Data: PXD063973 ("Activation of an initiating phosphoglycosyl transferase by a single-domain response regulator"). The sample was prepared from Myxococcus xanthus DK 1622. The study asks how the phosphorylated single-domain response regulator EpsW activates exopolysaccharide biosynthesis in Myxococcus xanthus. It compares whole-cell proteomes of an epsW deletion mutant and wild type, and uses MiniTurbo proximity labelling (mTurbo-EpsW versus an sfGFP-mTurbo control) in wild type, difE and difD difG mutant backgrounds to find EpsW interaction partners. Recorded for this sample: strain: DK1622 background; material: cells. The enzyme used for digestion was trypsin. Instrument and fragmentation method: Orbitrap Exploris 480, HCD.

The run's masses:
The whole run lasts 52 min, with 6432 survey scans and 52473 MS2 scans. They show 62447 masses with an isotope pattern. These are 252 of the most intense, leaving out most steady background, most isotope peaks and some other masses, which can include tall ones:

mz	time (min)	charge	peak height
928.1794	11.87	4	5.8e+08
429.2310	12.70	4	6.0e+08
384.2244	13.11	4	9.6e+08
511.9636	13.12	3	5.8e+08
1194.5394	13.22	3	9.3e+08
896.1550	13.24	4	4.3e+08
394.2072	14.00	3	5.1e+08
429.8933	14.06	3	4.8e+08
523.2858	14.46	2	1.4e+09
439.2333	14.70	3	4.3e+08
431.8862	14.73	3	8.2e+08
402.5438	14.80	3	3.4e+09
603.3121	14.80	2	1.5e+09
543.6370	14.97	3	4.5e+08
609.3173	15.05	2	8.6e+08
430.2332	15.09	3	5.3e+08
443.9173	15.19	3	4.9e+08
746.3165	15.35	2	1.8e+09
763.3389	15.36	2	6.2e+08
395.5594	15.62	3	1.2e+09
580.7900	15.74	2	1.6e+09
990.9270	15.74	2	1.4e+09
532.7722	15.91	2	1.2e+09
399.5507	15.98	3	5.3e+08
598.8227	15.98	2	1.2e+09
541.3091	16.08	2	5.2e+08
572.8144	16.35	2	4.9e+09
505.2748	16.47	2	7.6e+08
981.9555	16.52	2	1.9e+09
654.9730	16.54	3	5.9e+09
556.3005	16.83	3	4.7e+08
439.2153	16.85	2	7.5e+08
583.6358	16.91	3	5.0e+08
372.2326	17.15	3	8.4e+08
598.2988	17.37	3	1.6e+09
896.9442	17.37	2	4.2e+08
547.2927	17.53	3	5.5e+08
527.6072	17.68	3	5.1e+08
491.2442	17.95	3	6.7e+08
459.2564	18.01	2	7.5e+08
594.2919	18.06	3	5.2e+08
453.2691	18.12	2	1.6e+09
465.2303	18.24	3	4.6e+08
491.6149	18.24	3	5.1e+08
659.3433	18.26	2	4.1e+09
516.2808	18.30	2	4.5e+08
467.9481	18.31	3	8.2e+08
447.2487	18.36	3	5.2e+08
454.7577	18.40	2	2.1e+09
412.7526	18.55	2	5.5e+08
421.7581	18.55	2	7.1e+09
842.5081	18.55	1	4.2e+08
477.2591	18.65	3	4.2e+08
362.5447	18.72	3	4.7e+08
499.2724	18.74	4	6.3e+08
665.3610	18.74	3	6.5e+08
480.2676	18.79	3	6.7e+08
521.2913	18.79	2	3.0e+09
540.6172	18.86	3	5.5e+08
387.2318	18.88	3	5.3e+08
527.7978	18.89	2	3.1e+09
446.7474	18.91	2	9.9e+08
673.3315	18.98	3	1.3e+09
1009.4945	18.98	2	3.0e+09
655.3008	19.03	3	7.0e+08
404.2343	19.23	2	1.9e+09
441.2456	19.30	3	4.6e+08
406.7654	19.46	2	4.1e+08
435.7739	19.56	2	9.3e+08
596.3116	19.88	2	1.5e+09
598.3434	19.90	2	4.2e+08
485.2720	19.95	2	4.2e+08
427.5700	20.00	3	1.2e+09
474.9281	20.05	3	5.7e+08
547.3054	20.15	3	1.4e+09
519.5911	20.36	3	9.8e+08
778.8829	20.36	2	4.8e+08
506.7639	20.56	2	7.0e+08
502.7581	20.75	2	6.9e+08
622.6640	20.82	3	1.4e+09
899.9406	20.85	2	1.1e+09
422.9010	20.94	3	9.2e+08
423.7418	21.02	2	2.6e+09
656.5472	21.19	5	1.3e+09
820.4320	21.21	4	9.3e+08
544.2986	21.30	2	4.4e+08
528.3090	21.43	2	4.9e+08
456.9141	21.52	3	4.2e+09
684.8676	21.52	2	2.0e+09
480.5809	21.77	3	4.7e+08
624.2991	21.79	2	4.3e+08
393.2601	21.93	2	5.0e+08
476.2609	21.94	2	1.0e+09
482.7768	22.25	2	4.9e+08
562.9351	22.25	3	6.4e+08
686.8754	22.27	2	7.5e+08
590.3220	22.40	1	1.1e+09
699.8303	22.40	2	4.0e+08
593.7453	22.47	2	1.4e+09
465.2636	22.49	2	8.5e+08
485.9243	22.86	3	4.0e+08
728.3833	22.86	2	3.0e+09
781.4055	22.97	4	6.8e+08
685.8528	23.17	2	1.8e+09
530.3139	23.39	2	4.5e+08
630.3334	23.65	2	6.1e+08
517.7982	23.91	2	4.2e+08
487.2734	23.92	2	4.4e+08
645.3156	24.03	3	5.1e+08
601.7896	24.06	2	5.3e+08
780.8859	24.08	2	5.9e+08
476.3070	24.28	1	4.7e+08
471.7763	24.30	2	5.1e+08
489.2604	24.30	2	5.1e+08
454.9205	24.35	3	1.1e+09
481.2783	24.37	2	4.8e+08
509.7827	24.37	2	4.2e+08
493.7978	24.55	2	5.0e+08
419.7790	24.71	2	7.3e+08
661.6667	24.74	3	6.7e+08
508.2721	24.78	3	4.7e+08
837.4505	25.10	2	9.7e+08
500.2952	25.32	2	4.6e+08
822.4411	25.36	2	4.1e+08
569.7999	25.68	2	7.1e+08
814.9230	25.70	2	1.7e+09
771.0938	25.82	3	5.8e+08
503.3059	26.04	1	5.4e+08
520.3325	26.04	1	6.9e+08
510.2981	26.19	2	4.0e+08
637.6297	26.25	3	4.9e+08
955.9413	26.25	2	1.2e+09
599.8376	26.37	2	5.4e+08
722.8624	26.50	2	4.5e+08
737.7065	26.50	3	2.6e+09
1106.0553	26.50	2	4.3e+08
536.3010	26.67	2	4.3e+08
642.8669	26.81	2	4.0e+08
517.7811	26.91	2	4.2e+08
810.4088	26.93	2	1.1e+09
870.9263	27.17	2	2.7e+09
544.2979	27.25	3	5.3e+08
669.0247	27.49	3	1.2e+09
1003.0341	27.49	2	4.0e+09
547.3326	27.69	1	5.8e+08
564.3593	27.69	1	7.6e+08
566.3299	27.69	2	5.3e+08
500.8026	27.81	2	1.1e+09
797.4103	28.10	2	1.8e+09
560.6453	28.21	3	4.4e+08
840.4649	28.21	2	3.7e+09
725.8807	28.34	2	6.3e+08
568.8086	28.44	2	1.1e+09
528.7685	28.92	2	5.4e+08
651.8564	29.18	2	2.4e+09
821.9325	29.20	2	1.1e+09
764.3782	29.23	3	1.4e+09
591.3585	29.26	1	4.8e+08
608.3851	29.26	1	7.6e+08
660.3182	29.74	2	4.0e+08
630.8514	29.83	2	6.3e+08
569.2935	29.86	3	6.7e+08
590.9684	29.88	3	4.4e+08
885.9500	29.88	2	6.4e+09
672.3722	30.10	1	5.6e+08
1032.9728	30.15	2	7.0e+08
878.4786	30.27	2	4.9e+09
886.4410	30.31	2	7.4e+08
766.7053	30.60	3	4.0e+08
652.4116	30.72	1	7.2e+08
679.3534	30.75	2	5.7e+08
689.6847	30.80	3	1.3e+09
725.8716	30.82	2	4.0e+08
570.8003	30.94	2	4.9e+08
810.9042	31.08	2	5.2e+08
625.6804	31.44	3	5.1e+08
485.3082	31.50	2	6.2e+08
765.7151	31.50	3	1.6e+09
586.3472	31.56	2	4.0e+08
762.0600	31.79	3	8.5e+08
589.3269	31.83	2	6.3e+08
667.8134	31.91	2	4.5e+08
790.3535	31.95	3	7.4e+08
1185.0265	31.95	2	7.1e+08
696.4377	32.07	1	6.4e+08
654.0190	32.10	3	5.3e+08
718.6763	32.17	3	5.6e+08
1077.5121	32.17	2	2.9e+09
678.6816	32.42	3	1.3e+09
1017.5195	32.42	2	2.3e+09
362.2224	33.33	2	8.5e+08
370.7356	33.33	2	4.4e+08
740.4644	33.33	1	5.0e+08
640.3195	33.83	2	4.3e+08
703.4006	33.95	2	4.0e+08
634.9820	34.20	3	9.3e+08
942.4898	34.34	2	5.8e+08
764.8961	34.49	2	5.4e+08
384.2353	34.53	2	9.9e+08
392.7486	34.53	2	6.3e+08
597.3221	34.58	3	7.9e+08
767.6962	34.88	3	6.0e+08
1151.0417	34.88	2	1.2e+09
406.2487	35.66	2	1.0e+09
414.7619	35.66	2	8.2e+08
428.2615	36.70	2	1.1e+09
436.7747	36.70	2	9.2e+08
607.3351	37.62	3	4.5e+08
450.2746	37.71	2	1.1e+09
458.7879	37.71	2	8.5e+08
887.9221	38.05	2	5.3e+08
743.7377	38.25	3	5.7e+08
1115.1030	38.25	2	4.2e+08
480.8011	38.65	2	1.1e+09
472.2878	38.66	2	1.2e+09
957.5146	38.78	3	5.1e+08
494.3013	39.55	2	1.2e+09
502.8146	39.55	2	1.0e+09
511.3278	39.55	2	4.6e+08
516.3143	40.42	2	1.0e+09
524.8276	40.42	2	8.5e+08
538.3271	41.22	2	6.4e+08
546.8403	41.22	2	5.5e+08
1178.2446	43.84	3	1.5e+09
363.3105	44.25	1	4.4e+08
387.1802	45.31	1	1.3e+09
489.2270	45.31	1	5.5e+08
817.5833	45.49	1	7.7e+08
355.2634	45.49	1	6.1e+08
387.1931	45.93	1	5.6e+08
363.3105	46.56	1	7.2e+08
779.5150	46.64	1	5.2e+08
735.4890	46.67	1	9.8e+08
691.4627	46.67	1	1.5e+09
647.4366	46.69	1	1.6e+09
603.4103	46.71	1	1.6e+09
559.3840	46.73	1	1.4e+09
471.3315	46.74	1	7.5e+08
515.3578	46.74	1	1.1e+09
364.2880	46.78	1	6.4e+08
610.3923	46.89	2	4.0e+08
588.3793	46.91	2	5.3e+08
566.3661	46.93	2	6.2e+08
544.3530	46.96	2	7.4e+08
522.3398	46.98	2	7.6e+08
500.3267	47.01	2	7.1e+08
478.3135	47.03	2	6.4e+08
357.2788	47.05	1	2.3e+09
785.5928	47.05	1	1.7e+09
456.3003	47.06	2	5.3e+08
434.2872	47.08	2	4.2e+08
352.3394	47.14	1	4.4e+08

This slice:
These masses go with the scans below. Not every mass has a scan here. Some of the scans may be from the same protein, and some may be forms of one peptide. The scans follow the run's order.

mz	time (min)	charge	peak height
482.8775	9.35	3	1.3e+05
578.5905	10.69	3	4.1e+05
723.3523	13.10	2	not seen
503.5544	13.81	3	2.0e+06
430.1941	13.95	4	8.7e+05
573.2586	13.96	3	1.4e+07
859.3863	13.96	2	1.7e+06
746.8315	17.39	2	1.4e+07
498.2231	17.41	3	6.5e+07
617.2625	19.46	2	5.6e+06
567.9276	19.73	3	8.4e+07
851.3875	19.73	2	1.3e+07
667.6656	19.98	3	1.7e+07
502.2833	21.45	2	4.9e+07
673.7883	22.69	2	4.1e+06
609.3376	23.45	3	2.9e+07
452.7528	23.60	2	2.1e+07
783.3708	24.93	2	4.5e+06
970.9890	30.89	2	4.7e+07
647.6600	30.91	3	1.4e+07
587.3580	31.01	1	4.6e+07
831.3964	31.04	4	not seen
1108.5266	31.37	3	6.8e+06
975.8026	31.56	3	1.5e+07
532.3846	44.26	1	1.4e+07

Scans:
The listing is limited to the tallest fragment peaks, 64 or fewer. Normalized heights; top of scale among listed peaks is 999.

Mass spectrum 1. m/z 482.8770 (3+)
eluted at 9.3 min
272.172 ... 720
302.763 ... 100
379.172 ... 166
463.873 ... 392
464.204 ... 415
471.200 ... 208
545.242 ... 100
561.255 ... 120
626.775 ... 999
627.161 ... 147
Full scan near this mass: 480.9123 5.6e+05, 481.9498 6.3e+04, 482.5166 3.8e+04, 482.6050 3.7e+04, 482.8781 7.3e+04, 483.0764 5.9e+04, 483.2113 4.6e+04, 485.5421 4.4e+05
Best match: GHYRGEGEC(+57.02)EPR
Assignment confidence: very likely, 90%
Also possible: -
Source protein: Lipoprotein (MXAN_7333, Q1CVX7)
Peak assignments: 272.172 [y2 +PR], 561.255 [y4 +C(+57.02)E], 545.242 [y9(2+)], 626.775 [y10(2+) +Y], 463.873 [y11(3+) +H], 379.172 [b7(2+)], 464.204 [y11(3+) M+1]

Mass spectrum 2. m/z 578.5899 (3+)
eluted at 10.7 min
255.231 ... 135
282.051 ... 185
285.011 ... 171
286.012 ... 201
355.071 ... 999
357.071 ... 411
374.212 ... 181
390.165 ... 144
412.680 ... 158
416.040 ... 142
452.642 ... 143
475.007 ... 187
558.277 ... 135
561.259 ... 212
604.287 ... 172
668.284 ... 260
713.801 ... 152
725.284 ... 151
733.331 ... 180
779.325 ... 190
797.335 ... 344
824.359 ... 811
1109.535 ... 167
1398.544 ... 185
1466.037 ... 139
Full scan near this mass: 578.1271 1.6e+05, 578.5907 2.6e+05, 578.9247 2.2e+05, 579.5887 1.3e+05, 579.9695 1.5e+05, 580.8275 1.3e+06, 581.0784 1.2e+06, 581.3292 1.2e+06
Best match: VGNHDETAIEM(+15.99)M(+15.99)QAR
Assignment confidence: very likely, 90%
Also possible: -
Source protein: Lipoprotein (MXAN_7333, Q1CVX7)
Peak assignments: 374.212 [y3 +QAR], 668.284 [y5 +M(+15.99)M(+15.99)], 797.335 [y6 +E], 824.359 [b8], 412.680 [b8(2+)], 604.287 [y5-64], 733.331 [y6-64], 779.325 [y6-18], 390.165 [y6-18(2+)]

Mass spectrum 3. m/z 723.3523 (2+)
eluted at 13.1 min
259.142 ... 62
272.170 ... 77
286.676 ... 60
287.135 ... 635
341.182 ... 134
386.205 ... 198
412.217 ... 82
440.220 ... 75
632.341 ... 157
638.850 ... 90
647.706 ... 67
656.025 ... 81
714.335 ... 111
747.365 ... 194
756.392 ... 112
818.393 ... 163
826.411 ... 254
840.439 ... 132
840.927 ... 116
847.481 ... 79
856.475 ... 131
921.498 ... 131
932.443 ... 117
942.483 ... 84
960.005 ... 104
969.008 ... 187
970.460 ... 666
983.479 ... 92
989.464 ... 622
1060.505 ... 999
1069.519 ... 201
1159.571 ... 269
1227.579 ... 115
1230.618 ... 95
Best match: TNAVAGNADAADVTR
Assignment confidence: near certain, 99%
Also possible: -
Source protein: Lipoprotein (MXAN_7333, Q1CVX7)
Peak assignments: 632.341 [y6], 747.365 [y7 +D], 818.393 [y8 +A], 932.443 [y9 +N], 989.464 [y10 +G], 1060.505 [y11 +A], 1159.571 [y12 +V], 1230.618 [y13 +A], 287.135 [b3 +TNA], 386.205 [b4 +V], 440.220 [b5-17], 259.142 [a3]

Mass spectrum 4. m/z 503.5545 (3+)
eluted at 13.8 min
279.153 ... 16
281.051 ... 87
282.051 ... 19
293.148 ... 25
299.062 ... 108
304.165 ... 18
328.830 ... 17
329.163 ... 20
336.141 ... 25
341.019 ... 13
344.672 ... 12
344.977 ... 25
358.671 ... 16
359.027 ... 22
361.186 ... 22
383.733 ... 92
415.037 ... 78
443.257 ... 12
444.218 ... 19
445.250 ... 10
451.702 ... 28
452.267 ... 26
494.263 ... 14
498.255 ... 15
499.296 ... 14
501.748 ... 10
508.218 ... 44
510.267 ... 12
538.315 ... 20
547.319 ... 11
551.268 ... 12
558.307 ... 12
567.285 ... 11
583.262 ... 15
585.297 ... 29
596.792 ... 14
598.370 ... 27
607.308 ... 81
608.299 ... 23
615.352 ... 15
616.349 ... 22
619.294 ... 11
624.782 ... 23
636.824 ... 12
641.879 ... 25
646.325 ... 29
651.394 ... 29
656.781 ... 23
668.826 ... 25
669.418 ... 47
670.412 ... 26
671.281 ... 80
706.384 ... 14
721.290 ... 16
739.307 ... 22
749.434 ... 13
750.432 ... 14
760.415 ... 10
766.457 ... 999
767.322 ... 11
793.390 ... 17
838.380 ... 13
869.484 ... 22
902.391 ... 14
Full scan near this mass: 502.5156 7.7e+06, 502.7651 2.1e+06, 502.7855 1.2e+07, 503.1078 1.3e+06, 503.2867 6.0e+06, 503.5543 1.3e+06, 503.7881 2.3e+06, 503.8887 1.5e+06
Best match: MKDGGYSVYM(+15.99)EGR
Assignment confidence: very likely, 90%
Also possible: -
Source protein: Lipoprotein (MXAN_7333, Q1CVX7)
Peak assignments: 361.186 [y3 +EGR], 508.218 [y4 +M(+15.99)], 671.281 [y5 +Y], 336.141 [y5(2+)], 739.307 [b7], 838.380 [b8 +V], 444.218 [y4-64], 721.290 [b7-18]

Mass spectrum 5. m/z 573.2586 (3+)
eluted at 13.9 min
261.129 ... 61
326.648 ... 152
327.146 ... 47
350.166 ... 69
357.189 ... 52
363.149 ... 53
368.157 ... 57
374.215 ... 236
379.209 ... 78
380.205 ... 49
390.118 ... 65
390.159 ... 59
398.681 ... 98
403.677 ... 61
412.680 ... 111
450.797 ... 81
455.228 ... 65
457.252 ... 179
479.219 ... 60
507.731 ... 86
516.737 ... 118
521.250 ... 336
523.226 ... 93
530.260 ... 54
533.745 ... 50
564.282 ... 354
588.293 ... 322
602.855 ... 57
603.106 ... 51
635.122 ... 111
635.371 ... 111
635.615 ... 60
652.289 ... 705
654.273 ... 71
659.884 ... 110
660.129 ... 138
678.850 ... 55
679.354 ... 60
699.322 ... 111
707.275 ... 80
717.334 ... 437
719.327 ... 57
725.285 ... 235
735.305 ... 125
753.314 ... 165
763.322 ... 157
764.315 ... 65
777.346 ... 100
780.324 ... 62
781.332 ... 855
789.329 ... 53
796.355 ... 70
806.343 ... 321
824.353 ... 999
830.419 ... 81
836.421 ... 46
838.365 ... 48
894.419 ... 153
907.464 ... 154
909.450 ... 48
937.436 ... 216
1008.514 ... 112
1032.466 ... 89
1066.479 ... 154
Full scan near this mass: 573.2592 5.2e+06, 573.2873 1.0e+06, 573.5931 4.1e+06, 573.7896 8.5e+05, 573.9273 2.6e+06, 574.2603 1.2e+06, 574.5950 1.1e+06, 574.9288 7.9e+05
Against scan 2, the neutral mass is about 15.99 Da lighter. The peaks in common include that scan's b8, b8(2+) and y3. Shifted by that mass: that scan's y5 to 652.289, y6 to 781.332.
Best match: VGNHDETAIEMM(+15.99)QAR
Assignment confidence: near certain, 99%
Also possible: -
Source protein: Lipoprotein (MXAN_7333, Q1CVX7)
Peak assignments: 374.215 [y3 +QAR], 521.250 [y4 +M(+15.99)], 261.129 [y4(2+)], 652.289 [y5 +M], 326.648 [y5(2+)], 781.332 [y6 +E], 894.419 [y7 +I], 523.226 [b5], 753.314 [b7 +ET], 824.353 [b8 +A], 412.680 [b8(2+)], 937.436 [b9 +I], 1066.479 [b10 +E], 533.745 [b10(2+)], 357.189 [y3-17], 457.252 [y4-64], 588.293 [y5-64], 717.334 [y6-64], 763.322 [y6-18], 830.419 [y7-64], 735.305 [b7-18], 368.157 [b7-18(2+)], 806.343 [b8-18], 403.677 [b8-18(2+)], 796.355 [a8]

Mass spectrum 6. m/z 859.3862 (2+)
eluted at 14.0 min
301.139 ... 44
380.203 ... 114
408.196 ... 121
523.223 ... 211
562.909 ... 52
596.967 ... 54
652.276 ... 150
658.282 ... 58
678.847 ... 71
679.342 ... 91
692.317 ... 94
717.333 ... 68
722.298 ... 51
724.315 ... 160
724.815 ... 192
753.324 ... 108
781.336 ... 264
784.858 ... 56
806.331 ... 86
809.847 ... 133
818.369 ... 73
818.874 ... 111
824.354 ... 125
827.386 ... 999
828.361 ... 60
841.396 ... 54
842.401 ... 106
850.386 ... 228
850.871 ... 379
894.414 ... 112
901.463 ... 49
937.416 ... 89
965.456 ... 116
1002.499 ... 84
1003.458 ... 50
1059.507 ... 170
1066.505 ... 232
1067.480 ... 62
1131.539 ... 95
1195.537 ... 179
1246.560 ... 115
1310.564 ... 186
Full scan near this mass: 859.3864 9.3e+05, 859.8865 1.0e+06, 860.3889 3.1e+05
The same neutral mass as scan 5, at another charge and at about the same time. Recurring here: scan 5's b5, b7, b8, y6 and y7.
Best match: VGNHDETAIEMM(+15.99)QAR
Assignment confidence: toss-up, 60%
Also possible: VGNHDETAIEM(+15.99)MQAR (long shot, 35%)
Source protein: Lipoprotein (MXAN_7333, Q1CVX7)
Peak assignments (first sequence): 781.336 [y6], 894.414 [y7 +I], 965.456 [y8 +A], 1066.505 [y9 +T], 1195.537 [y10 +E], 1310.564 [y11 +D], 724.315 [y12(2+) +H], 809.847 [y14(2+) +GN], 408.196 [b4], 523.223 [b5 +D], 652.276 [b6 +E], 753.324 [b7 +T], 824.354 [b8 +A], 717.333 [y6-64], 1002.499 [y9-64], 1131.539 [y10-64], 692.317 [y12-64(2+)], 806.331 [b8-18], 380.203 [a4], 827.386 [precursor-64(2+)], 850.386 [precursor-18(2+)], 850.871 [precursor-17(2+)], 724.815 [y12(2+) M+1]

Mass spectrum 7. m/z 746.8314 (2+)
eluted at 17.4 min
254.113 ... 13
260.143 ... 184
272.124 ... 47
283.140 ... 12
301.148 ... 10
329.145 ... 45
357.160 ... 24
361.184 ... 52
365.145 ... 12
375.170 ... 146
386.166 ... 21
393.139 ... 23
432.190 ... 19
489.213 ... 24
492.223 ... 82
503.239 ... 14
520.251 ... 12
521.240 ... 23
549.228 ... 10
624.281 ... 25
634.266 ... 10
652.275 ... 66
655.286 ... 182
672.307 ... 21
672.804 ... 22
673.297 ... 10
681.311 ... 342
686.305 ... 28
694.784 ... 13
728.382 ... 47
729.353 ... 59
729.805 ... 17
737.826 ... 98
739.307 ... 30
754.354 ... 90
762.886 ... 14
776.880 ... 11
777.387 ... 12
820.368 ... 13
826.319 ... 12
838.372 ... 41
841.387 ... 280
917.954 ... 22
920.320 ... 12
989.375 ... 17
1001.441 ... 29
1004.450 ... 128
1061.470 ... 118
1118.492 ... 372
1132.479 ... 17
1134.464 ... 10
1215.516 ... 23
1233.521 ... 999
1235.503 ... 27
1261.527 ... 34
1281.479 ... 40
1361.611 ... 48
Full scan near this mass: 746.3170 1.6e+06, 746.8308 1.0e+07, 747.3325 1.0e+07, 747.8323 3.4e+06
Against scan 4, this peptide measures about 15.99 Da lighter. Shared peaks include scan 4's b7, b8 and y3. Moved by the same mass: scan 4's y4 to 492.223, y5 to 655.286.
Best match: MKDGGYSVYMEGR
Assignment confidence: near certain, 99%
Also possible: -
Source protein: Lipoprotein (MXAN_7333, Q1CVX7)
Peak assignments: 361.184 [y3 +EGR], 492.223 [y4 +M], 655.286 [y5 +Y], 754.354 [y6 +V], 841.387 [y7 +S], 1004.450 [y8 +Y], 1061.470 [y9 +G], 1118.492 [y10 +G], 1233.521 [y11 +D], 1361.611 [y12 +K], 681.311 [y12(2+)], 260.143 [b2 +MK], 375.170 [b3 +D], 432.190 [b4 +G], 489.213 [b5 +G], 652.275 [b6 +Y], 739.307 [b7 +S], 838.372 [b8 +V], 1001.441 [b9 +Y], 1132.479 [b10 +M], 1261.527 [b11 +E], 1215.516 [y11-18], 672.307 [y12-18(2+)], 672.804 [y12-17(2+)], 357.160 [b3-18], 634.266 [b6-18], 820.368 [b8-18], 624.281 [a6], 737.826 [precursor-18(2+)], 301.148 [internal KDG], 365.145 [internal GGYS], 393.139 [internal DGGY]

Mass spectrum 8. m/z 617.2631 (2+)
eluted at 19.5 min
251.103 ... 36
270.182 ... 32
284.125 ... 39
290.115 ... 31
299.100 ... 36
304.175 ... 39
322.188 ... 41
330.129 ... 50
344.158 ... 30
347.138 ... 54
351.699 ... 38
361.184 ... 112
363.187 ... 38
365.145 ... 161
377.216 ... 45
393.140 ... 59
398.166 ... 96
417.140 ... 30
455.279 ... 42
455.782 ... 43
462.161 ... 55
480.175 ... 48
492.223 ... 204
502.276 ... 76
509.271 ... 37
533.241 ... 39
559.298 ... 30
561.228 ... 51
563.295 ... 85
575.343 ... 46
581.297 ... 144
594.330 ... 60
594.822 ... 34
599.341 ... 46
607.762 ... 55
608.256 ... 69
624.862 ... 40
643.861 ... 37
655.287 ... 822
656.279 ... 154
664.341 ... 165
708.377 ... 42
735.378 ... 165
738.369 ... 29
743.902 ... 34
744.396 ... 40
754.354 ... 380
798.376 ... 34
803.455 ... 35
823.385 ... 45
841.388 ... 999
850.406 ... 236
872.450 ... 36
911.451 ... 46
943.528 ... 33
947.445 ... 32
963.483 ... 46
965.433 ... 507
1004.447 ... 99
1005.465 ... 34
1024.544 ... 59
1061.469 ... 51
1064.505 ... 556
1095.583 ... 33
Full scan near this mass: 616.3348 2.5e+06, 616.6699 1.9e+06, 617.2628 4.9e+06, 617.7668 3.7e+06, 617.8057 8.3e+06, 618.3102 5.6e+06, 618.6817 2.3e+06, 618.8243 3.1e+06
Against scan 7, the neutral mass is about 259.14 Da lighter. Recurring here: scan 7's y3, y4, y5, y6, y7, y8 and y9. Shifted by that mass: scan 7's b6 to 393.140 (b4 here), b7 to 480.175 (b5 here).
Best match: DGGYSVYMEGR
Assignment confidence: near certain, 99%
Also possible: -
Source protein: Lipoprotein (MXAN_7333, Q1CVX7)
Peak assignments: 361.184 [y3 +EGR], 492.223 [y4 +M], 655.287 [y5 +Y], 754.354 [y6 +V], 841.388 [y7 +S], 1004.447 [y8 +Y], 1061.469 [y9 +G], 393.140 [b4], 480.175 [b5 +S], 344.158 [y3-17], 823.385 [y7-18], 462.161 [b5-18], 561.228 [b6-18], 365.145 [a4], 608.256 [precursor-18(2+)], 251.103 [internal YS]
Probable second peptide in the scan: AVVDDATWTTR, 2+, precursor 617.81. Ions: 270.182 [b3], 377.216 [y3], 563.295 [y4], 664.341 [y5], 735.378 [y6], 850.406 [y7], 965.433 [y8], 1064.505 [y9]

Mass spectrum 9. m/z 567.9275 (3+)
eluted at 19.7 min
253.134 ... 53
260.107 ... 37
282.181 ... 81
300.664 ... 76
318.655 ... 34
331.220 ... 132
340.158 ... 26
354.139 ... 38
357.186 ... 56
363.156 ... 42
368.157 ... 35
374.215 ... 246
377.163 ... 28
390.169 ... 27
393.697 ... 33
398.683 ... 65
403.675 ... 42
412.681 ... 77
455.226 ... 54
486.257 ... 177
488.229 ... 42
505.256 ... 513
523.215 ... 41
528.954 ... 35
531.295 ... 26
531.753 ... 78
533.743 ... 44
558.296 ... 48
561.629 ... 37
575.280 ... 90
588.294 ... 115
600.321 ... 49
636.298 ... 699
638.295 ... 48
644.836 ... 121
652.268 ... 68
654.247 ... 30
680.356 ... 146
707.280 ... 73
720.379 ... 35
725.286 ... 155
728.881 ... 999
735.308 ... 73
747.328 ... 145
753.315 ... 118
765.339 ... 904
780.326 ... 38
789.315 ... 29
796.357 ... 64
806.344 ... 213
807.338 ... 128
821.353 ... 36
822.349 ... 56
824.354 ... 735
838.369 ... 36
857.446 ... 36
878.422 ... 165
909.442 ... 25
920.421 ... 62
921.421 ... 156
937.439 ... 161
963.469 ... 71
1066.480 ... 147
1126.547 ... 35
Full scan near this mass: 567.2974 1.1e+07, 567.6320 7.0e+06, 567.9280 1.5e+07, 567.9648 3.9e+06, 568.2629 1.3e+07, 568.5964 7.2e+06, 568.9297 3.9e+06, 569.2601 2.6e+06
Against scan 5, the neutral mass is about 15.99 Da lighter. Recurring here: scan 5's b7, b8, b8(2+), b9, b10, b10(2+) and y3. Shifted by that mass, divided by the ion's charge: scan 5's y4 to 505.256, y4(2+) to 253.134, y5 to 636.298, y5(2+) to 318.655, y6 to 765.339.
Best match: VGNHDETAIEMMQAR
Assignment confidence: near certain, 99%
Also possible: -
Source protein: Lipoprotein (MXAN_7333, Q1CVX7)
Peak assignments: 374.215 [y3 +QAR], 505.256 [y4 +M], 253.134 [y4(2+)], 636.298 [y5 +M], 318.655 [y5(2+)], 765.339 [y6 +E], 878.422 [y7 +I], 652.268 [b6], 753.315 [b7 +T], 377.163 [b7(2+)], 824.354 [b8 +A], 412.681 [b8(2+)], 937.439 [b9 +I], 1066.480 [b10 +E], 533.743 [b10(2+)], 357.186 [y3-17], 488.229 [y4-17], 747.328 [y6-18], 735.308 [b7-18], 368.157 [b7-18(2+)], 806.344 [b8-18], 403.675 [b8-18(2+)], 920.421 [b9-17], 796.357 [a8], 909.442 [a9], 260.107 [internal MQ]

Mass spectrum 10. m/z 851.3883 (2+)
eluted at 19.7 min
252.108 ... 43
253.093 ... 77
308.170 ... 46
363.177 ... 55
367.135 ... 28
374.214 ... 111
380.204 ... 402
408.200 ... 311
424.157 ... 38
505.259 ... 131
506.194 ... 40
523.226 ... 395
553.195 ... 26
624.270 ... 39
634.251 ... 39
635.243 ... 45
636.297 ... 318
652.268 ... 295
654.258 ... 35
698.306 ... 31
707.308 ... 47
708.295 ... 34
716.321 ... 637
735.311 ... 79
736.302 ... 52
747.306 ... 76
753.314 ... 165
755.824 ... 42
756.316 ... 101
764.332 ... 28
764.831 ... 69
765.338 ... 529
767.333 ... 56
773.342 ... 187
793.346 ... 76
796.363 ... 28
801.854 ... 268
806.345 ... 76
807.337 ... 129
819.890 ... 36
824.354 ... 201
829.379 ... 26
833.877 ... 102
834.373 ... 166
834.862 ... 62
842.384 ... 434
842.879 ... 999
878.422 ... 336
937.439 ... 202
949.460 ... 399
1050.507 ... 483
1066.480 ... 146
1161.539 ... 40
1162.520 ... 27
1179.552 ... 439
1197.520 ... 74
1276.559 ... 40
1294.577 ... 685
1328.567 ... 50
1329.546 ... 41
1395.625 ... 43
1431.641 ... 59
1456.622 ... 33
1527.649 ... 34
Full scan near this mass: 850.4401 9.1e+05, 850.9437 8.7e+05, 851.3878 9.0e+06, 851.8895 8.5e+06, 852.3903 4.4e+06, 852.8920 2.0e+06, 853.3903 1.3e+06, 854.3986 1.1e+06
The same neutral mass as scan 9, in a different charge state and at about the same time. Recurring here: scan 9's b8, b9, b10, y3, y4, y5, y6 and y7.
Best match: VGNHDETAIEMMQAR
Assignment confidence: near certain, 99%
Also possible: -
Source protein: Lipoprotein (MXAN_7333, Q1CVX7)
Peak assignments: 374.214 [y3 +QAR], 505.259 [y4 +M], 636.297 [y5 +M], 765.338 [y6 +E], 878.422 [y7 +I], 949.460 [y8 +A], 1050.507 [y9 +T], 1179.552 [y10 +E], 1294.577 [y11 +D], 1431.641 [y12 +H], 716.321 [y12(2+)], 773.342 [y13(2+) +N], 801.854 [y14(2+) +G], 408.200 [b4], 523.226 [b5 +D], 652.268 [b6 +E], 753.314 [b7 +T], 824.354 [b8 +A], 937.439 [b9 +I], 1066.480 [b10 +E], 1197.520 [b11 +M], 1328.567 [b12 +M], 1456.622 [b13 +Q], 1527.649 [b14 +A], 764.332 [b14(2+)], 1161.539 [y10-18], 1162.520 [y10-17], 1276.559 [y11-18], 764.831 [y13-17(2+)], 793.346 [y14-17(2+)], 635.243 [b6-17], 735.311 [b7-18], 806.345 [b8-18], 755.824 [b14-17(2+)], 380.204 [a4], 624.270 [a6], 796.363 [a8], 842.384 [precursor-18(2+)], 842.879 [precursor-17(2+)], 252.108 [internal NH], 253.093 [internal HD], 367.135 [internal NHD], 424.157 [internal GNHD]

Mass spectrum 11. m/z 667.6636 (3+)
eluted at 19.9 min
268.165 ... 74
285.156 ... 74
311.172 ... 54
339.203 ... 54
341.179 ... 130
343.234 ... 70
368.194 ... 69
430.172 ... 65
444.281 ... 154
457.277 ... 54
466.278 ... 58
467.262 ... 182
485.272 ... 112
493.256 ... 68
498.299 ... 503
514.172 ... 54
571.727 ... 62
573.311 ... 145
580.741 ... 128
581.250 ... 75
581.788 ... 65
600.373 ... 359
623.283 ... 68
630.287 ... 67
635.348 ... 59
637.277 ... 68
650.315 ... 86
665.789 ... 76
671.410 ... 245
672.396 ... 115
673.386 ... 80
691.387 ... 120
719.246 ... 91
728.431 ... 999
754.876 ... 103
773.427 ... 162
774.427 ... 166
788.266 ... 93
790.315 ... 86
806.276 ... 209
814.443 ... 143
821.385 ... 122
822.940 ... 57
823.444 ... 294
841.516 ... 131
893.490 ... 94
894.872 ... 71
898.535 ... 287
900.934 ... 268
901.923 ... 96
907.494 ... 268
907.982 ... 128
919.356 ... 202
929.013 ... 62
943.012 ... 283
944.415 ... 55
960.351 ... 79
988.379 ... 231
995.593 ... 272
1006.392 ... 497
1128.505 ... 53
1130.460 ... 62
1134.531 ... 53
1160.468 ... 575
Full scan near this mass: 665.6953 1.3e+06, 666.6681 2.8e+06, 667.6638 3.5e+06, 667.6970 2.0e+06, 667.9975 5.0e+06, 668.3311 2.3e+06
Best match: TVYEHC(+57.02)ESPGLGAGVTVPK
Assignment confidence: near certain, 99%
Also possible: -
Source protein: Lipoprotein (MXAN_7333, Q1CVX7)
Peak assignments: 343.234 [y3 +VPK], 444.281 [y4 +T], 600.373 [y6 +GV], 671.410 [y7 +A], 728.431 [y8 +G], 841.516 [y9 +L], 898.535 [y10 +G], 995.593 [y11 +P], 498.299 [y11(2+)], 754.876 [y15(2+)], 900.934 [y17(2+) +YE], 630.287 [b5], 790.315 [b6 +C(+57.02)], 919.356 [b7 +E], 1006.392 [b8 +S], 1160.468 [b10 +PG], 580.741 [b10(2+)], 637.277 [b11(2+) +L], 665.789 [b12(2+) +G], 988.379 [b8-18], 571.727 [b10-18(2+)], 268.165 [internal PGL], 285.156 [internal GAGV], 430.172 [internal YEH], 514.172 [internal HC(+57.02)ES]

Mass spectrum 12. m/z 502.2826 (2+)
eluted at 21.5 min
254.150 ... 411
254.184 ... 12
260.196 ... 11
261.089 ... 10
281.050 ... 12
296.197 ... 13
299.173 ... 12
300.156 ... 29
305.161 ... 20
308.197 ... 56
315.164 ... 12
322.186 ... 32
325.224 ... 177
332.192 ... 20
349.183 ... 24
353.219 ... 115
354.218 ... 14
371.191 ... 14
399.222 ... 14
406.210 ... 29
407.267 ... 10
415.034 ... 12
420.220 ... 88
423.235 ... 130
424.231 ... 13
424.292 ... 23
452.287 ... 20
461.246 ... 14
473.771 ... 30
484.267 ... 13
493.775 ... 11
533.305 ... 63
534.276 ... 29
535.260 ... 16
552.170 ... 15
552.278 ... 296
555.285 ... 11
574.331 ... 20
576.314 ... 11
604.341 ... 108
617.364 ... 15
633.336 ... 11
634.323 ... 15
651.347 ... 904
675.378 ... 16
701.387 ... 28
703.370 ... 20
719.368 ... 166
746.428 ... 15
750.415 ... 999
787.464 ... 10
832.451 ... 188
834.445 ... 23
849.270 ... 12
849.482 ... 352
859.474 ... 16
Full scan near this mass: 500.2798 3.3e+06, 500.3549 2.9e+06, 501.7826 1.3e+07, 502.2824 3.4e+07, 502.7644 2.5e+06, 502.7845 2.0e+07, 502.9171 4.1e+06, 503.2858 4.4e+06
Best match: GPVVVETFR
Assignment confidence: near certain, 99%
Also possible: -
Source protein: Lipoprotein (MXAN_7333, Q1CVX7)
Peak assignments: 322.186 [y2 +FR], 423.235 [y3 +T], 552.278 [y4 +E], 651.347 [y5 +V], 750.415 [y6 +V], 849.482 [y7 +V], 473.771 [y8(2+) +P], 254.150 [b3 +GPV], 353.219 [b4 +V], 452.287 [b5 +V], 305.161 [y2-17], 406.210 [y3-17], 633.336 [y5-18], 634.323 [y5-17], 832.451 [y7-17], 325.224 [a4], 424.292 [a5], 296.197 [internal PVV]

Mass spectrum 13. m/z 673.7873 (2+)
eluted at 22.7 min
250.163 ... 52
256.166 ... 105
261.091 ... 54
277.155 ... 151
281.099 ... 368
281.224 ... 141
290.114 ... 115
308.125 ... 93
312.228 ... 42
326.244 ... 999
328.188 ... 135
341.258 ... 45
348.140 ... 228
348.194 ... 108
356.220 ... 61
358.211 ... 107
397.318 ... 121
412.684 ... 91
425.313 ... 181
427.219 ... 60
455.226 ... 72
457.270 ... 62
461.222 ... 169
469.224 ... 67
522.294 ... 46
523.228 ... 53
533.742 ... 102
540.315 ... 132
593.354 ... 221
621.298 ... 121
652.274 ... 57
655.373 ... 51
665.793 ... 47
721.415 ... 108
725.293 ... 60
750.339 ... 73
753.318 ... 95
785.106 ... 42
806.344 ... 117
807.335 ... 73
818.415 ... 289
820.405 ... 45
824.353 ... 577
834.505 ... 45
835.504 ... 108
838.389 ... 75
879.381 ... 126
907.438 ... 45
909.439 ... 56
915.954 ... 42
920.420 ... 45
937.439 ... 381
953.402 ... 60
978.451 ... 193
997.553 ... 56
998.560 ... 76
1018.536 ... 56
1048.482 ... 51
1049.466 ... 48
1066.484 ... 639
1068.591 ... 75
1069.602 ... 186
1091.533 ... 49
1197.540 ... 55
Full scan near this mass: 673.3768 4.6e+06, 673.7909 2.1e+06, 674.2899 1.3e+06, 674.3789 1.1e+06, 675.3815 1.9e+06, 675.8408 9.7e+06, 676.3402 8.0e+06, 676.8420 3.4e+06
Relative to scan 9, the neutral mass is about 355.20 Da lighter. The peaks in common include scan 9's b6, b7, b8, b8(2+), b9, b10 and b10(2+). Shifted by that mass: scan 9's y5 to 281.099 (y2 here).
Best match: VGNHDETAIEMM
Assignment confidence: near certain, 99%
Also possible: -
Source protein: Lipoprotein (MXAN_7333, Q1CVX7)
Peak assignments: 281.099 [y2 +MM], 523.228 [b5], 652.274 [b6 +E], 753.318 [b7 +T], 824.353 [b8 +A], 412.684 [b8(2+)], 937.439 [b9 +I], 469.224 [b9(2+)], 1066.484 [b10 +E], 533.742 [b10(2+)], 1197.540 [b11 +M], 806.344 [b8-18], 807.335 [b8-17], 920.420 [b9-17], 1048.482 [b10-18], 1049.466 [b10-17]

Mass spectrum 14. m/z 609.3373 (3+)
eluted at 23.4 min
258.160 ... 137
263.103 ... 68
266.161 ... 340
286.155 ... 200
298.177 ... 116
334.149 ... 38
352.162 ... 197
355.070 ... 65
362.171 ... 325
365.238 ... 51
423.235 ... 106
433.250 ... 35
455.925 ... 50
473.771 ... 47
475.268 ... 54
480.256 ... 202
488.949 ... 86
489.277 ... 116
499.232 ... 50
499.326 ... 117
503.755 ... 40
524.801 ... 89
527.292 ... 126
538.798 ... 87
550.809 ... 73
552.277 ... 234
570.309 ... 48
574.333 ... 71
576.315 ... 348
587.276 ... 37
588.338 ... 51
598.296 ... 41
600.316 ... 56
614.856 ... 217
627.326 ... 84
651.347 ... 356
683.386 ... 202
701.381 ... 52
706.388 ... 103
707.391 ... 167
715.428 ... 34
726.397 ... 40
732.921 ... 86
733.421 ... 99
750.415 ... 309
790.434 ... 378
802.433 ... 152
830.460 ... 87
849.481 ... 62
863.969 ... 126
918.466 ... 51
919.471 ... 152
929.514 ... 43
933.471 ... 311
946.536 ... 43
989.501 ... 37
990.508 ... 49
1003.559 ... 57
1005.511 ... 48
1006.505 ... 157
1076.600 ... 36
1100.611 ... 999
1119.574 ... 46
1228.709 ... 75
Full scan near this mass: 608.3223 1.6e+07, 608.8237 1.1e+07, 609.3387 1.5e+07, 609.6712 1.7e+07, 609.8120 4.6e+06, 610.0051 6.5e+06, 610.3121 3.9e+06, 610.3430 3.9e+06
Compared with scan 12, this peptide measures about 822.44 Da heavier. Shared peaks include scan 12's y3, y4, y5, y6, y7 and y8(2+).
Best match: VFDVHKPGPVVVETFR
Assignment confidence: near certain, 99%
Also possible: -
Source protein: Lipoprotein (MXAN_7333, Q1CVX7)
Peak assignments: 423.235 [y3 +TFR], 552.277 [y4 +E], 651.347 [y5 +V], 750.415 [y6 +V], 849.481 [y7 +V], 946.536 [y8 +P], 473.771 [y8(2+)], 1003.559 [y9 +G], 1100.611 [y10 +P], 550.809 [y10(2+)], 1228.709 [y11 +K], 614.856 [y11(2+)], 683.386 [y12(2+) +H], 732.921 [y13(2+) +V], 488.949 [y13(3+)], 790.434 [y14(2+) +D], 527.292 [y14(3+)], 863.969 [y15(2+) +F], 576.315 [y15(3+)], 362.171 [b3 +VFD], 598.296 [b5 +VH], 726.397 [b6 +K], 538.798 [b10(2+)], 588.338 [b11(2+) +V], 929.514 [y8-17], 480.256 [b9-18(2+)], 263.103 [internal FD], 266.161 [internal HK], 352.162 [internal DVH], 499.232 [internal FDVH], 733.421 [y13(2+) M+1]
Probable second peptide in the scan: VWMTSDPALAK, 2+, precursor 609.81. Ions: 286.155 [b2], 499.326 [y5], 701.381 [y7], 802.433 [y8], 933.471 [y9]

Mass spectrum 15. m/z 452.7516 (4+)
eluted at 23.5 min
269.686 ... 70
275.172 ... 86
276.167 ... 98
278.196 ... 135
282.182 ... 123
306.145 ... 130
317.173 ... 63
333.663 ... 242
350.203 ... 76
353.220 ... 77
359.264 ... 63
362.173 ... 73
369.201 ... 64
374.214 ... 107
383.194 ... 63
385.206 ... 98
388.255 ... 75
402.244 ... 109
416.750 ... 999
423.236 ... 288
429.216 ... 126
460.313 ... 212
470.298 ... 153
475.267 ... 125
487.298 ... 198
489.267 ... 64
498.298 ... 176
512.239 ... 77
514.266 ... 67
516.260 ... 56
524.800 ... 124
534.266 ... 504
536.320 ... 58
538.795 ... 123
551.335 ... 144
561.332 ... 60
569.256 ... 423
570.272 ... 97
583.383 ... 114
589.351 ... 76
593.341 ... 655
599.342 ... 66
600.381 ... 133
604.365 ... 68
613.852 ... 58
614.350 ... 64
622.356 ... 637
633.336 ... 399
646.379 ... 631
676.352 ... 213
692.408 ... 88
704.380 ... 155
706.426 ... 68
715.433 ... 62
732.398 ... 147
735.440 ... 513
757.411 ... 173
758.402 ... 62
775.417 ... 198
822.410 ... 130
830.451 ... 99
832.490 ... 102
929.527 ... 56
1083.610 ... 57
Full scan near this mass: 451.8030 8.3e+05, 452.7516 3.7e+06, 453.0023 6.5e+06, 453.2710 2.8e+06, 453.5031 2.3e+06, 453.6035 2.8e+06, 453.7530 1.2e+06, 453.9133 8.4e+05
Best match: VFDVHKPGPVVVE(-18.01)TFR
Assignment confidence: toss-up, 40%
Also possible: -
Source protein: Lipoprotein (MXAN_7333, Q1CVX7), if the peptide is right
Peak assignments: 423.236 [y3 +TFR], 534.266 [y4 +E(-18.01)], 633.336 [y5 +V], 317.173 [y5(2+)], 732.398 [y6 +V], 362.173 [b3 +VFD], 489.267 [b9(2+)], 538.795 [b10(2+) +V], 516.260 [y4-18]

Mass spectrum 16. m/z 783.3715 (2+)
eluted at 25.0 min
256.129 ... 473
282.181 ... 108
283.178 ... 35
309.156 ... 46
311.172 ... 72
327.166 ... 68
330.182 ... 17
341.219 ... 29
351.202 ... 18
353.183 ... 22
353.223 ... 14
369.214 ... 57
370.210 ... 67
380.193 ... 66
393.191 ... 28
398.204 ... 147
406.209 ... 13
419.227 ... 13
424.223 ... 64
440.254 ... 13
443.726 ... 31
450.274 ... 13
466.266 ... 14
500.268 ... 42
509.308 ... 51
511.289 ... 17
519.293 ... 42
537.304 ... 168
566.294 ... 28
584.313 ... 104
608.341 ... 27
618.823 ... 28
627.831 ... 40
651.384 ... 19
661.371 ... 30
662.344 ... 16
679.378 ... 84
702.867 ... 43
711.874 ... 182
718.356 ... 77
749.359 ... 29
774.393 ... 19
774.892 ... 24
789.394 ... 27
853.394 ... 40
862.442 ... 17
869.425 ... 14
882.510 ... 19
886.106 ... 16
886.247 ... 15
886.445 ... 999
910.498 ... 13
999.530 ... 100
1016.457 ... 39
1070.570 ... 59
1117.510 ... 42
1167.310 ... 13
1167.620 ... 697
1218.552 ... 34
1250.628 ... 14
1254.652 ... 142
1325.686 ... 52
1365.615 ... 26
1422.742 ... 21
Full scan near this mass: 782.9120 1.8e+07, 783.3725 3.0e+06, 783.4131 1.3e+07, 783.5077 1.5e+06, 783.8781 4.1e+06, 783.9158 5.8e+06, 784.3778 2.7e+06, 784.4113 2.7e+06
Best match: VTFTTYGEDYIEK
Assignment confidence: very likely, 85%
Also possible: -
Source protein: Lipoprotein (MXAN_7333, Q1CVX7)
Peak assignments: 853.394 [y7], 1016.457 [y8 +Y], 1117.510 [y9 +T], 1218.552 [y10 +T], 1365.615 [y11 +F], 330.182 [b3-18]

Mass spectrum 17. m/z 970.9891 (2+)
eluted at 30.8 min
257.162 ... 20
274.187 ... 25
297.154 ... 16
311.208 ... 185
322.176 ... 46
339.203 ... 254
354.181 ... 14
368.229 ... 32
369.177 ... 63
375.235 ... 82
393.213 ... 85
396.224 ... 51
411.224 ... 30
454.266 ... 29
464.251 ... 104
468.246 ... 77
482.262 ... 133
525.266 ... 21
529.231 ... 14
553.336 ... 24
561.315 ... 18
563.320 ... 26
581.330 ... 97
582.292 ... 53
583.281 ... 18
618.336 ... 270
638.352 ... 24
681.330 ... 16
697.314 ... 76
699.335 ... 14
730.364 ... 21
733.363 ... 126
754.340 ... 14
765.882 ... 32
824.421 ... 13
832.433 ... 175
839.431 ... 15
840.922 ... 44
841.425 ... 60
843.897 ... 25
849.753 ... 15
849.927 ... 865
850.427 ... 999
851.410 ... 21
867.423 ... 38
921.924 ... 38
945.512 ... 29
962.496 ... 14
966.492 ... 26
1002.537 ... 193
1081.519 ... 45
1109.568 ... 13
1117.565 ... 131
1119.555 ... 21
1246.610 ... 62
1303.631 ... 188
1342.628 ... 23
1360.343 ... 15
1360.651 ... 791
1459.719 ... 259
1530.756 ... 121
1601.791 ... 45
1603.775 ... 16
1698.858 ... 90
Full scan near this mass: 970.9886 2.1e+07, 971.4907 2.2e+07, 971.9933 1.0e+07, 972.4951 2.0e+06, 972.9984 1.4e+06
Best match: EIPAAVGGEDGIVDGWTVR
Assignment confidence: near certain, 99%
Also possible: -
Source protein: Lipoprotein (MXAN_7333, Q1CVX7)
Peak assignments: 274.187 [y2 +VR], 375.235 [y3 +T], 561.315 [y4 +W], 618.336 [y5 +G], 733.363 [y6 +D], 832.433 [y7 +V], 945.512 [y8 +I], 1002.537 [y9 +G], 1117.565 [y10 +D], 1246.610 [y11 +E], 1303.631 [y12 +G], 1360.651 [y13 +G], 1459.719 [y14 +V], 730.364 [y14(2+)], 1530.756 [y15 +A], 765.882 [y15(2+)], 1601.791 [y16 +A], 1698.858 [y17 +P], 849.927 [y17(2+)], 411.224 [b4], 482.262 [b5 +A], 581.330 [b6 +V], 638.352 [b7 +G], 824.421 [b9 +GE], 257.162 [y2-17], 1342.628 [y13-18], 840.922 [y17-18(2+)], 322.176 [b3-18], 393.213 [b4-18], 464.251 [b5-18], 563.320 [b6-18], 454.266 [a5], 553.336 [a6], 339.203 [internal PAAV], 396.224 [internal PAAVG], 841.425 [y17-18(2+) M+1], 850.427 [y17(2+) M+1]

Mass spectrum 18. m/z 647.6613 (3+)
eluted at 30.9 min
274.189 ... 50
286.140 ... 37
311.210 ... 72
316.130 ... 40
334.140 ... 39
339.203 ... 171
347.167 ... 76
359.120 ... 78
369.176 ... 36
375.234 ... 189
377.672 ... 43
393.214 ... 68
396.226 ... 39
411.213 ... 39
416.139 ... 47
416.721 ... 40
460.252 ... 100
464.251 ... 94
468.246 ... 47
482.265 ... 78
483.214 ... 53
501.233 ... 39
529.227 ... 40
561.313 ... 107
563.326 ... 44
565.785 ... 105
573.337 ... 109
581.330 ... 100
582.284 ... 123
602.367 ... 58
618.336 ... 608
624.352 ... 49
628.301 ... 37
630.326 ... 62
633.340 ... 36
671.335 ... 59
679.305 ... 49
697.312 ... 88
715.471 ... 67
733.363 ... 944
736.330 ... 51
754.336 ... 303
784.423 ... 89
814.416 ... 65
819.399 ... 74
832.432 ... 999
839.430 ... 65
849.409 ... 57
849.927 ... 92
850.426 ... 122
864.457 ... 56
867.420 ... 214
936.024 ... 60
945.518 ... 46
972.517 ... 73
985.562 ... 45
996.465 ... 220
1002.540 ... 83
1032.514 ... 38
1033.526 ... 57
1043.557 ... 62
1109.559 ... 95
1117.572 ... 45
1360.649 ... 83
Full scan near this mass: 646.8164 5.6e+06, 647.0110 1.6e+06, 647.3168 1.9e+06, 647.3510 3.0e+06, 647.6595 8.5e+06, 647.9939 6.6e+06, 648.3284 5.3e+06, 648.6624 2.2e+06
Same neutral mass as scan 17, at another charge and at about the same time. Recurring here: that scan's y5, y6, y7, y8, y9, y10, y13 and y17(2+).
Best match: EIPAAVGGEDGIVDGWTVR
Assignment confidence: near certain, 99%
Also possible: -
Source protein: Lipoprotein (MXAN_7333, Q1CVX7)
Peak assignments: 274.189 [y2 +VR], 375.234 [y3 +T], 561.313 [y4 +W], 618.336 [y5 +G], 733.363 [y6 +D], 832.432 [y7 +V], 416.721 [y7(2+)], 945.518 [y8 +I], 1002.540 [y9 +G], 1117.572 [y10 +D], 1360.649 [y13 +GGE], 849.927 [y17(2+)], 482.265 [b5], 581.330 [b6 +V], 996.465 [b11], 1109.559 [b12 +I], 814.416 [y7-18], 393.214 [b4-18], 464.251 [b5-18], 563.326 [b6-18], 286.140 [internal DGI], 339.203 [internal PAAV], 359.120 [internal GGED], 396.226 [internal PAAVG], 850.426 [y17(2+) M+1]

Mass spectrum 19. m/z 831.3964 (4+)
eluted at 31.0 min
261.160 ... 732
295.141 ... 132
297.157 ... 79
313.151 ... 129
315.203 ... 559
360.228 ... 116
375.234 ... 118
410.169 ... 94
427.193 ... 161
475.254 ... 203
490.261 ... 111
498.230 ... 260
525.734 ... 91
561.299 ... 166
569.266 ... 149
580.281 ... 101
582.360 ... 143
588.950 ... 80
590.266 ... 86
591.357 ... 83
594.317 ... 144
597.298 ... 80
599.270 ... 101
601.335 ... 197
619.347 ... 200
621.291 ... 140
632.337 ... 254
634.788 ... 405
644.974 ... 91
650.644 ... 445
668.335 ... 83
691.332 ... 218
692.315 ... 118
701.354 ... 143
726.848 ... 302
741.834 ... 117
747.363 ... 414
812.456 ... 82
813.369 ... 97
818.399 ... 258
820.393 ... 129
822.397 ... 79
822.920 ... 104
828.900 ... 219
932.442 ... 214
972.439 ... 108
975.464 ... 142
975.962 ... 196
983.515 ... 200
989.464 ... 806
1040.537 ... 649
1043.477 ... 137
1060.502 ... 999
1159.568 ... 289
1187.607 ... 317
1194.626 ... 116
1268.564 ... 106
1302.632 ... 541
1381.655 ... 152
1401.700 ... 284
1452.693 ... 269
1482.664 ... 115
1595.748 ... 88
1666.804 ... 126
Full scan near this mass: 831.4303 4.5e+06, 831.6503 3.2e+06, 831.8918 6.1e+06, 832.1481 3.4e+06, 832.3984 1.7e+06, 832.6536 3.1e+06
Relative to scan 3, this peptide measures about 1876.87 Da heavier. The peaks in common include that scan's y6, y7, y8, y9, y10, y11 and y12.
Best match: DVPAQEWDHVSFAIAPNTNAVAGNADAADVTR
Assignment confidence: very likely, 90%
Also possible: -
Source protein: Lipoprotein (MXAN_7333, Q1CVX7)
Peak assignments: 375.234 [y3 +VTR], 490.261 [y4 +D], 561.299 [y5 +A], 632.337 [y6 +A], 747.363 [y7 +D], 818.399 [y8 +A], 932.442 [y9 +N], 989.464 [y10 +G], 1060.502 [y11 +A], 1159.568 [y12 +V], 828.900 [y17(2+)], 1482.664 [b13], 741.834 [b13(2+)], 1595.748 [b14 +I], 1381.655 [b27(2+)], 972.439 [y10-17], 1043.477 [y11-17], 820.393 [y17-17(2+)], 295.141 [internal PNT-18], 297.157 [internal PAQ], 313.151 [internal PNT], 427.193 [internal PNTN], 498.230 [internal PNTNA], 597.298 [internal PNTNAV]

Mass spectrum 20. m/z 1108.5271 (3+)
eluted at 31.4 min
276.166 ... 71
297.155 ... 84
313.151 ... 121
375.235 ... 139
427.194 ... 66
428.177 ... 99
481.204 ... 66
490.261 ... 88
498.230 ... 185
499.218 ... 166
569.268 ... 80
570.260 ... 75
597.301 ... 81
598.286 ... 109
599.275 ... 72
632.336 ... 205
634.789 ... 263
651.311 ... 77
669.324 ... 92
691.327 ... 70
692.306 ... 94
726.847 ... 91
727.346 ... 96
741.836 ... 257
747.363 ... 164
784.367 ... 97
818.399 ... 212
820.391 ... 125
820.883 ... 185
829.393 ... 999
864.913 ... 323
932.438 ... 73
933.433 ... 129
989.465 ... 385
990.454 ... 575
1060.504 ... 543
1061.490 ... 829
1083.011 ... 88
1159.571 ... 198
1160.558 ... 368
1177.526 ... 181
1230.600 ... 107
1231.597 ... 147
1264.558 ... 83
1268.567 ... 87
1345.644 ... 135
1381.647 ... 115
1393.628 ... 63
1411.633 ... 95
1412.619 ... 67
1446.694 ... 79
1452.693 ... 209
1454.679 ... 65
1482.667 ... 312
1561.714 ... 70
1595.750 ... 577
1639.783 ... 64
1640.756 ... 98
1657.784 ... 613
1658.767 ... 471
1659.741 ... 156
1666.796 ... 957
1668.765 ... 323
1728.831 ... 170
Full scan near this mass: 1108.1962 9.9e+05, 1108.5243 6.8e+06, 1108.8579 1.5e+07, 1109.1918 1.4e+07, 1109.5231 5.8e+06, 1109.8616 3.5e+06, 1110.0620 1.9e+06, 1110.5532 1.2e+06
Best match: DVPAQEWDHVSFAIAPNTN(+0.98)AVAGNADAADVTR
Assignment confidence: toss-up, 50%
Also possible: DVPAQEWDHVSFAIAPNTNAVAGN(+0.98)ADAADVTR (toss-up, 45%)
Source protein: Lipoprotein (MXAN_7333, Q1CVX7)
Peak assignments (first sequence): 276.166 [y2 +TR], 375.235 [y3 +V], 490.261 [y4 +D], 632.336 [y6 +AA], 747.363 [y7 +D], 818.399 [y8 +A], 932.438 [y9 +N], 989.465 [y10 +G], 1060.504 [y11 +A], 1159.571 [y12 +V], 1230.600 [y13 +A], 1345.644 [y14 +N(+0.98)], 1446.694 [y15 +T], 1657.784 [y17 +PN], 829.393 [y17(2+)], 1728.831 [y18 +A], 864.913 [y18(2+)], 1177.526 [b10], 1264.558 [b11 +S], 1411.633 [b12 +F], 1482.667 [b13 +A], 741.836 [b13(2+)], 1595.750 [b14 +I], 1666.796 [b15 +A], 1083.011 [b20(2+)], 1639.783 [y17-18], 1640.756 [y17-17], 820.391 [y17-18(2+)], 820.883 [y17-17(2+)], 1393.628 [b12-18], 1454.679 [a13], 297.155 [internal PAQ], 313.151 [internal PNT], 428.177 [internal PNTN(+0.98)], 499.218 [internal PNTN(+0.98)A], 598.286 [internal PNTN(+0.98)AV], 1231.597 [y13 M+1]

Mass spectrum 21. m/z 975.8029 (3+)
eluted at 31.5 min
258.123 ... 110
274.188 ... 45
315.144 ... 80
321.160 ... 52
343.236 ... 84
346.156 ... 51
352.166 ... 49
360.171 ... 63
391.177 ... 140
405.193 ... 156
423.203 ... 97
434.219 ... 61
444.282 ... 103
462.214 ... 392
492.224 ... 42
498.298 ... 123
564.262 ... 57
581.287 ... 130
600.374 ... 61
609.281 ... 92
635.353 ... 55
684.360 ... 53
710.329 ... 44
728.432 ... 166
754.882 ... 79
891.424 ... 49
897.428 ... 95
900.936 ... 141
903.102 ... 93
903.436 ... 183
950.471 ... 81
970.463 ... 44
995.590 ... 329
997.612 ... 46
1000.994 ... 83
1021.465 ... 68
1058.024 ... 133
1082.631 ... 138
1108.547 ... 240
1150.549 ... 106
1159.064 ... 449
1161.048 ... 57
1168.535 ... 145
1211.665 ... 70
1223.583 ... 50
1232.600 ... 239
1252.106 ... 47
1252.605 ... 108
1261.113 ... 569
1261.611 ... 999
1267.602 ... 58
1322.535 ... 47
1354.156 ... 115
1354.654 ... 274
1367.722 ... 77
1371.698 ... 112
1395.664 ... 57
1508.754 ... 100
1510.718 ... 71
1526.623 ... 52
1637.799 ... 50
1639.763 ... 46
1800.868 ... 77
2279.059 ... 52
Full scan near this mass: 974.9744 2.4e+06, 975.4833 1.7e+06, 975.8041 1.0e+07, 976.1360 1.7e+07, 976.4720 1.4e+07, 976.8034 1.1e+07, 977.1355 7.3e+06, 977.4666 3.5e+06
Against scan 11, the neutral mass is about 924.42 Da heavier. Recurring here: scan 11's y3, y4, y6, y8, y11, y11(2+), y15(2+) and y17(2+).
Best match: FAWGFTTNTVYEHC(+57.02)ESPGLGAGVTVPK
Assignment confidence: near certain, 99%
Also possible: -
Source protein: Lipoprotein (MXAN_7333, Q1CVX7)
Peak assignments: 343.236 [y3 +VPK], 444.282 [y4 +T], 600.374 [y6 +GV], 728.432 [y8 +GA], 995.590 [y11 +PGL], 498.298 [y11(2+)], 1082.631 [y12 +S], 1211.665 [y13 +E], 1371.698 [y14 +C(+57.02)], 1508.754 [y15 +H], 754.882 [y15(2+)], 1637.799 [y16 +E], 1800.868 [y17 +Y], 900.936 [y17(2+)], 950.471 [y18(2+) +V], 1000.994 [y19(2+) +T], 1058.024 [y20(2+) +N], 1108.547 [y21(2+) +T], 1159.064 [y22(2+) +T], 1232.600 [y23(2+) +F], 1261.113 [y24(2+) +G], 1354.156 [y25(2+) +W], 903.102 [y25(3+)], 405.193 [b3 +FAW], 462.214 [b4 +G], 609.281 [b5 +F], 710.329 [b6 +T], 1150.549 [y22-17(2+)], 1223.583 [y23-18(2+)], 1252.106 [y24-18(2+)], 1252.605 [y24-17(2+)], 434.219 [a4], 581.287 [a5], 258.123 [internal AW], 315.144 [internal AWG], 391.177 [internal WGF], 492.224 [internal WGFT], 903.436 [y25(3+) M+1], 1261.611 [y24(2+) M+1], 1354.654 [y25(2+) M+1]

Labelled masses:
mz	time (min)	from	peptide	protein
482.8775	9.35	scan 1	GHYRGEGEC(+57.02)EPR	Lipoprotein (Q1CVX7)
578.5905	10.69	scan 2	VGNHDETAIEM(+15.99)M(+15.99)QAR	Lipoprotein (Q1CVX7)
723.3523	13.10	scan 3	TNAVAGNADAADVTR	Lipoprotein (Q1CVX7)
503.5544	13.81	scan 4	MKDGGYSVYM(+15.99)EGR	Lipoprotein (Q1CVX7)
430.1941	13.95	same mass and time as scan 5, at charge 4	VGNHDETAIEMM(+15.99)QAR	Lipoprotein (Q1CVX7)
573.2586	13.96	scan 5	VGNHDETAIEMM(+15.99)QAR	Lipoprotein (Q1CVX7)
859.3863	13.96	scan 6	VGNHDETAIEMM(+15.99)QAR (site uncertain)	Lipoprotein (Q1CVX7)
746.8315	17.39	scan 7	MKDGGYSVYMEGR	Lipoprotein (Q1CVX7)
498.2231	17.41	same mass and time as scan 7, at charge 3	MKDGGYSVYMEGR	Lipoprotein (Q1CVX7)
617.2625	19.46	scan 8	DGGYSVYMEGR	Lipoprotein (Q1CVX7)
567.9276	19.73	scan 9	VGNHDETAIEMMQAR	Lipoprotein (Q1CVX7)
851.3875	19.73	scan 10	VGNHDETAIEMMQAR	Lipoprotein (Q1CVX7)
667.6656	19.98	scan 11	TVYEHC(+57.02)ESPGLGAGVTVPK	Lipoprotein (Q1CVX7)
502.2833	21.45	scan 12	GPVVVETFR	Lipoprotein (Q1CVX7)
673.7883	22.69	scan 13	VGNHDETAIEMM	Lipoprotein (Q1CVX7)
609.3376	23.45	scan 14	VFDVHKPGPVVVETFR	Lipoprotein (Q1CVX7)
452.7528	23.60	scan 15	VFDVHKPGPVVVE(-18.01)TFR (only a guess)	Lipoprotein (Q1CVX7), if the peptide is right
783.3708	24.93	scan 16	VTFTTYGEDYIEK	Lipoprotein (Q1CVX7)
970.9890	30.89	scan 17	EIPAAVGGEDGIVDGWTVR	Lipoprotein (Q1CVX7)
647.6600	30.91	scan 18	EIPAAVGGEDGIVDGWTVR	Lipoprotein (Q1CVX7)
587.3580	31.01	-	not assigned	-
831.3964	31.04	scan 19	DVPAQEWDHVSFAIAPNTNAVAGNADAADVTR	Lipoprotein (Q1CVX7)
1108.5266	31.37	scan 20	DVPAQEWDHVSFAIAPNTN(+0.98)AVAGNADAADVTR (site uncertain)	Lipoprotein (Q1CVX7)
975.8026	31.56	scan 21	FAWGFTTNTVYEHC(+57.02)ESPGLGAGVTVPK	Lipoprotein (Q1CVX7)
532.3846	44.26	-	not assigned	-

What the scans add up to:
- Scans 1, 2, 3, 4, 5, 6, 7, 8, 9, 10, 11, 12, 13, 14, 16, 17, 18, 19, 20 and 21: 13 peptides of Lipoprotein (MXAN_7333, Q1CVX7). These scans cover residues 30-61, 74-149, 159-185 and 273-284 of its 286 residues. Scan 15 may belong here too.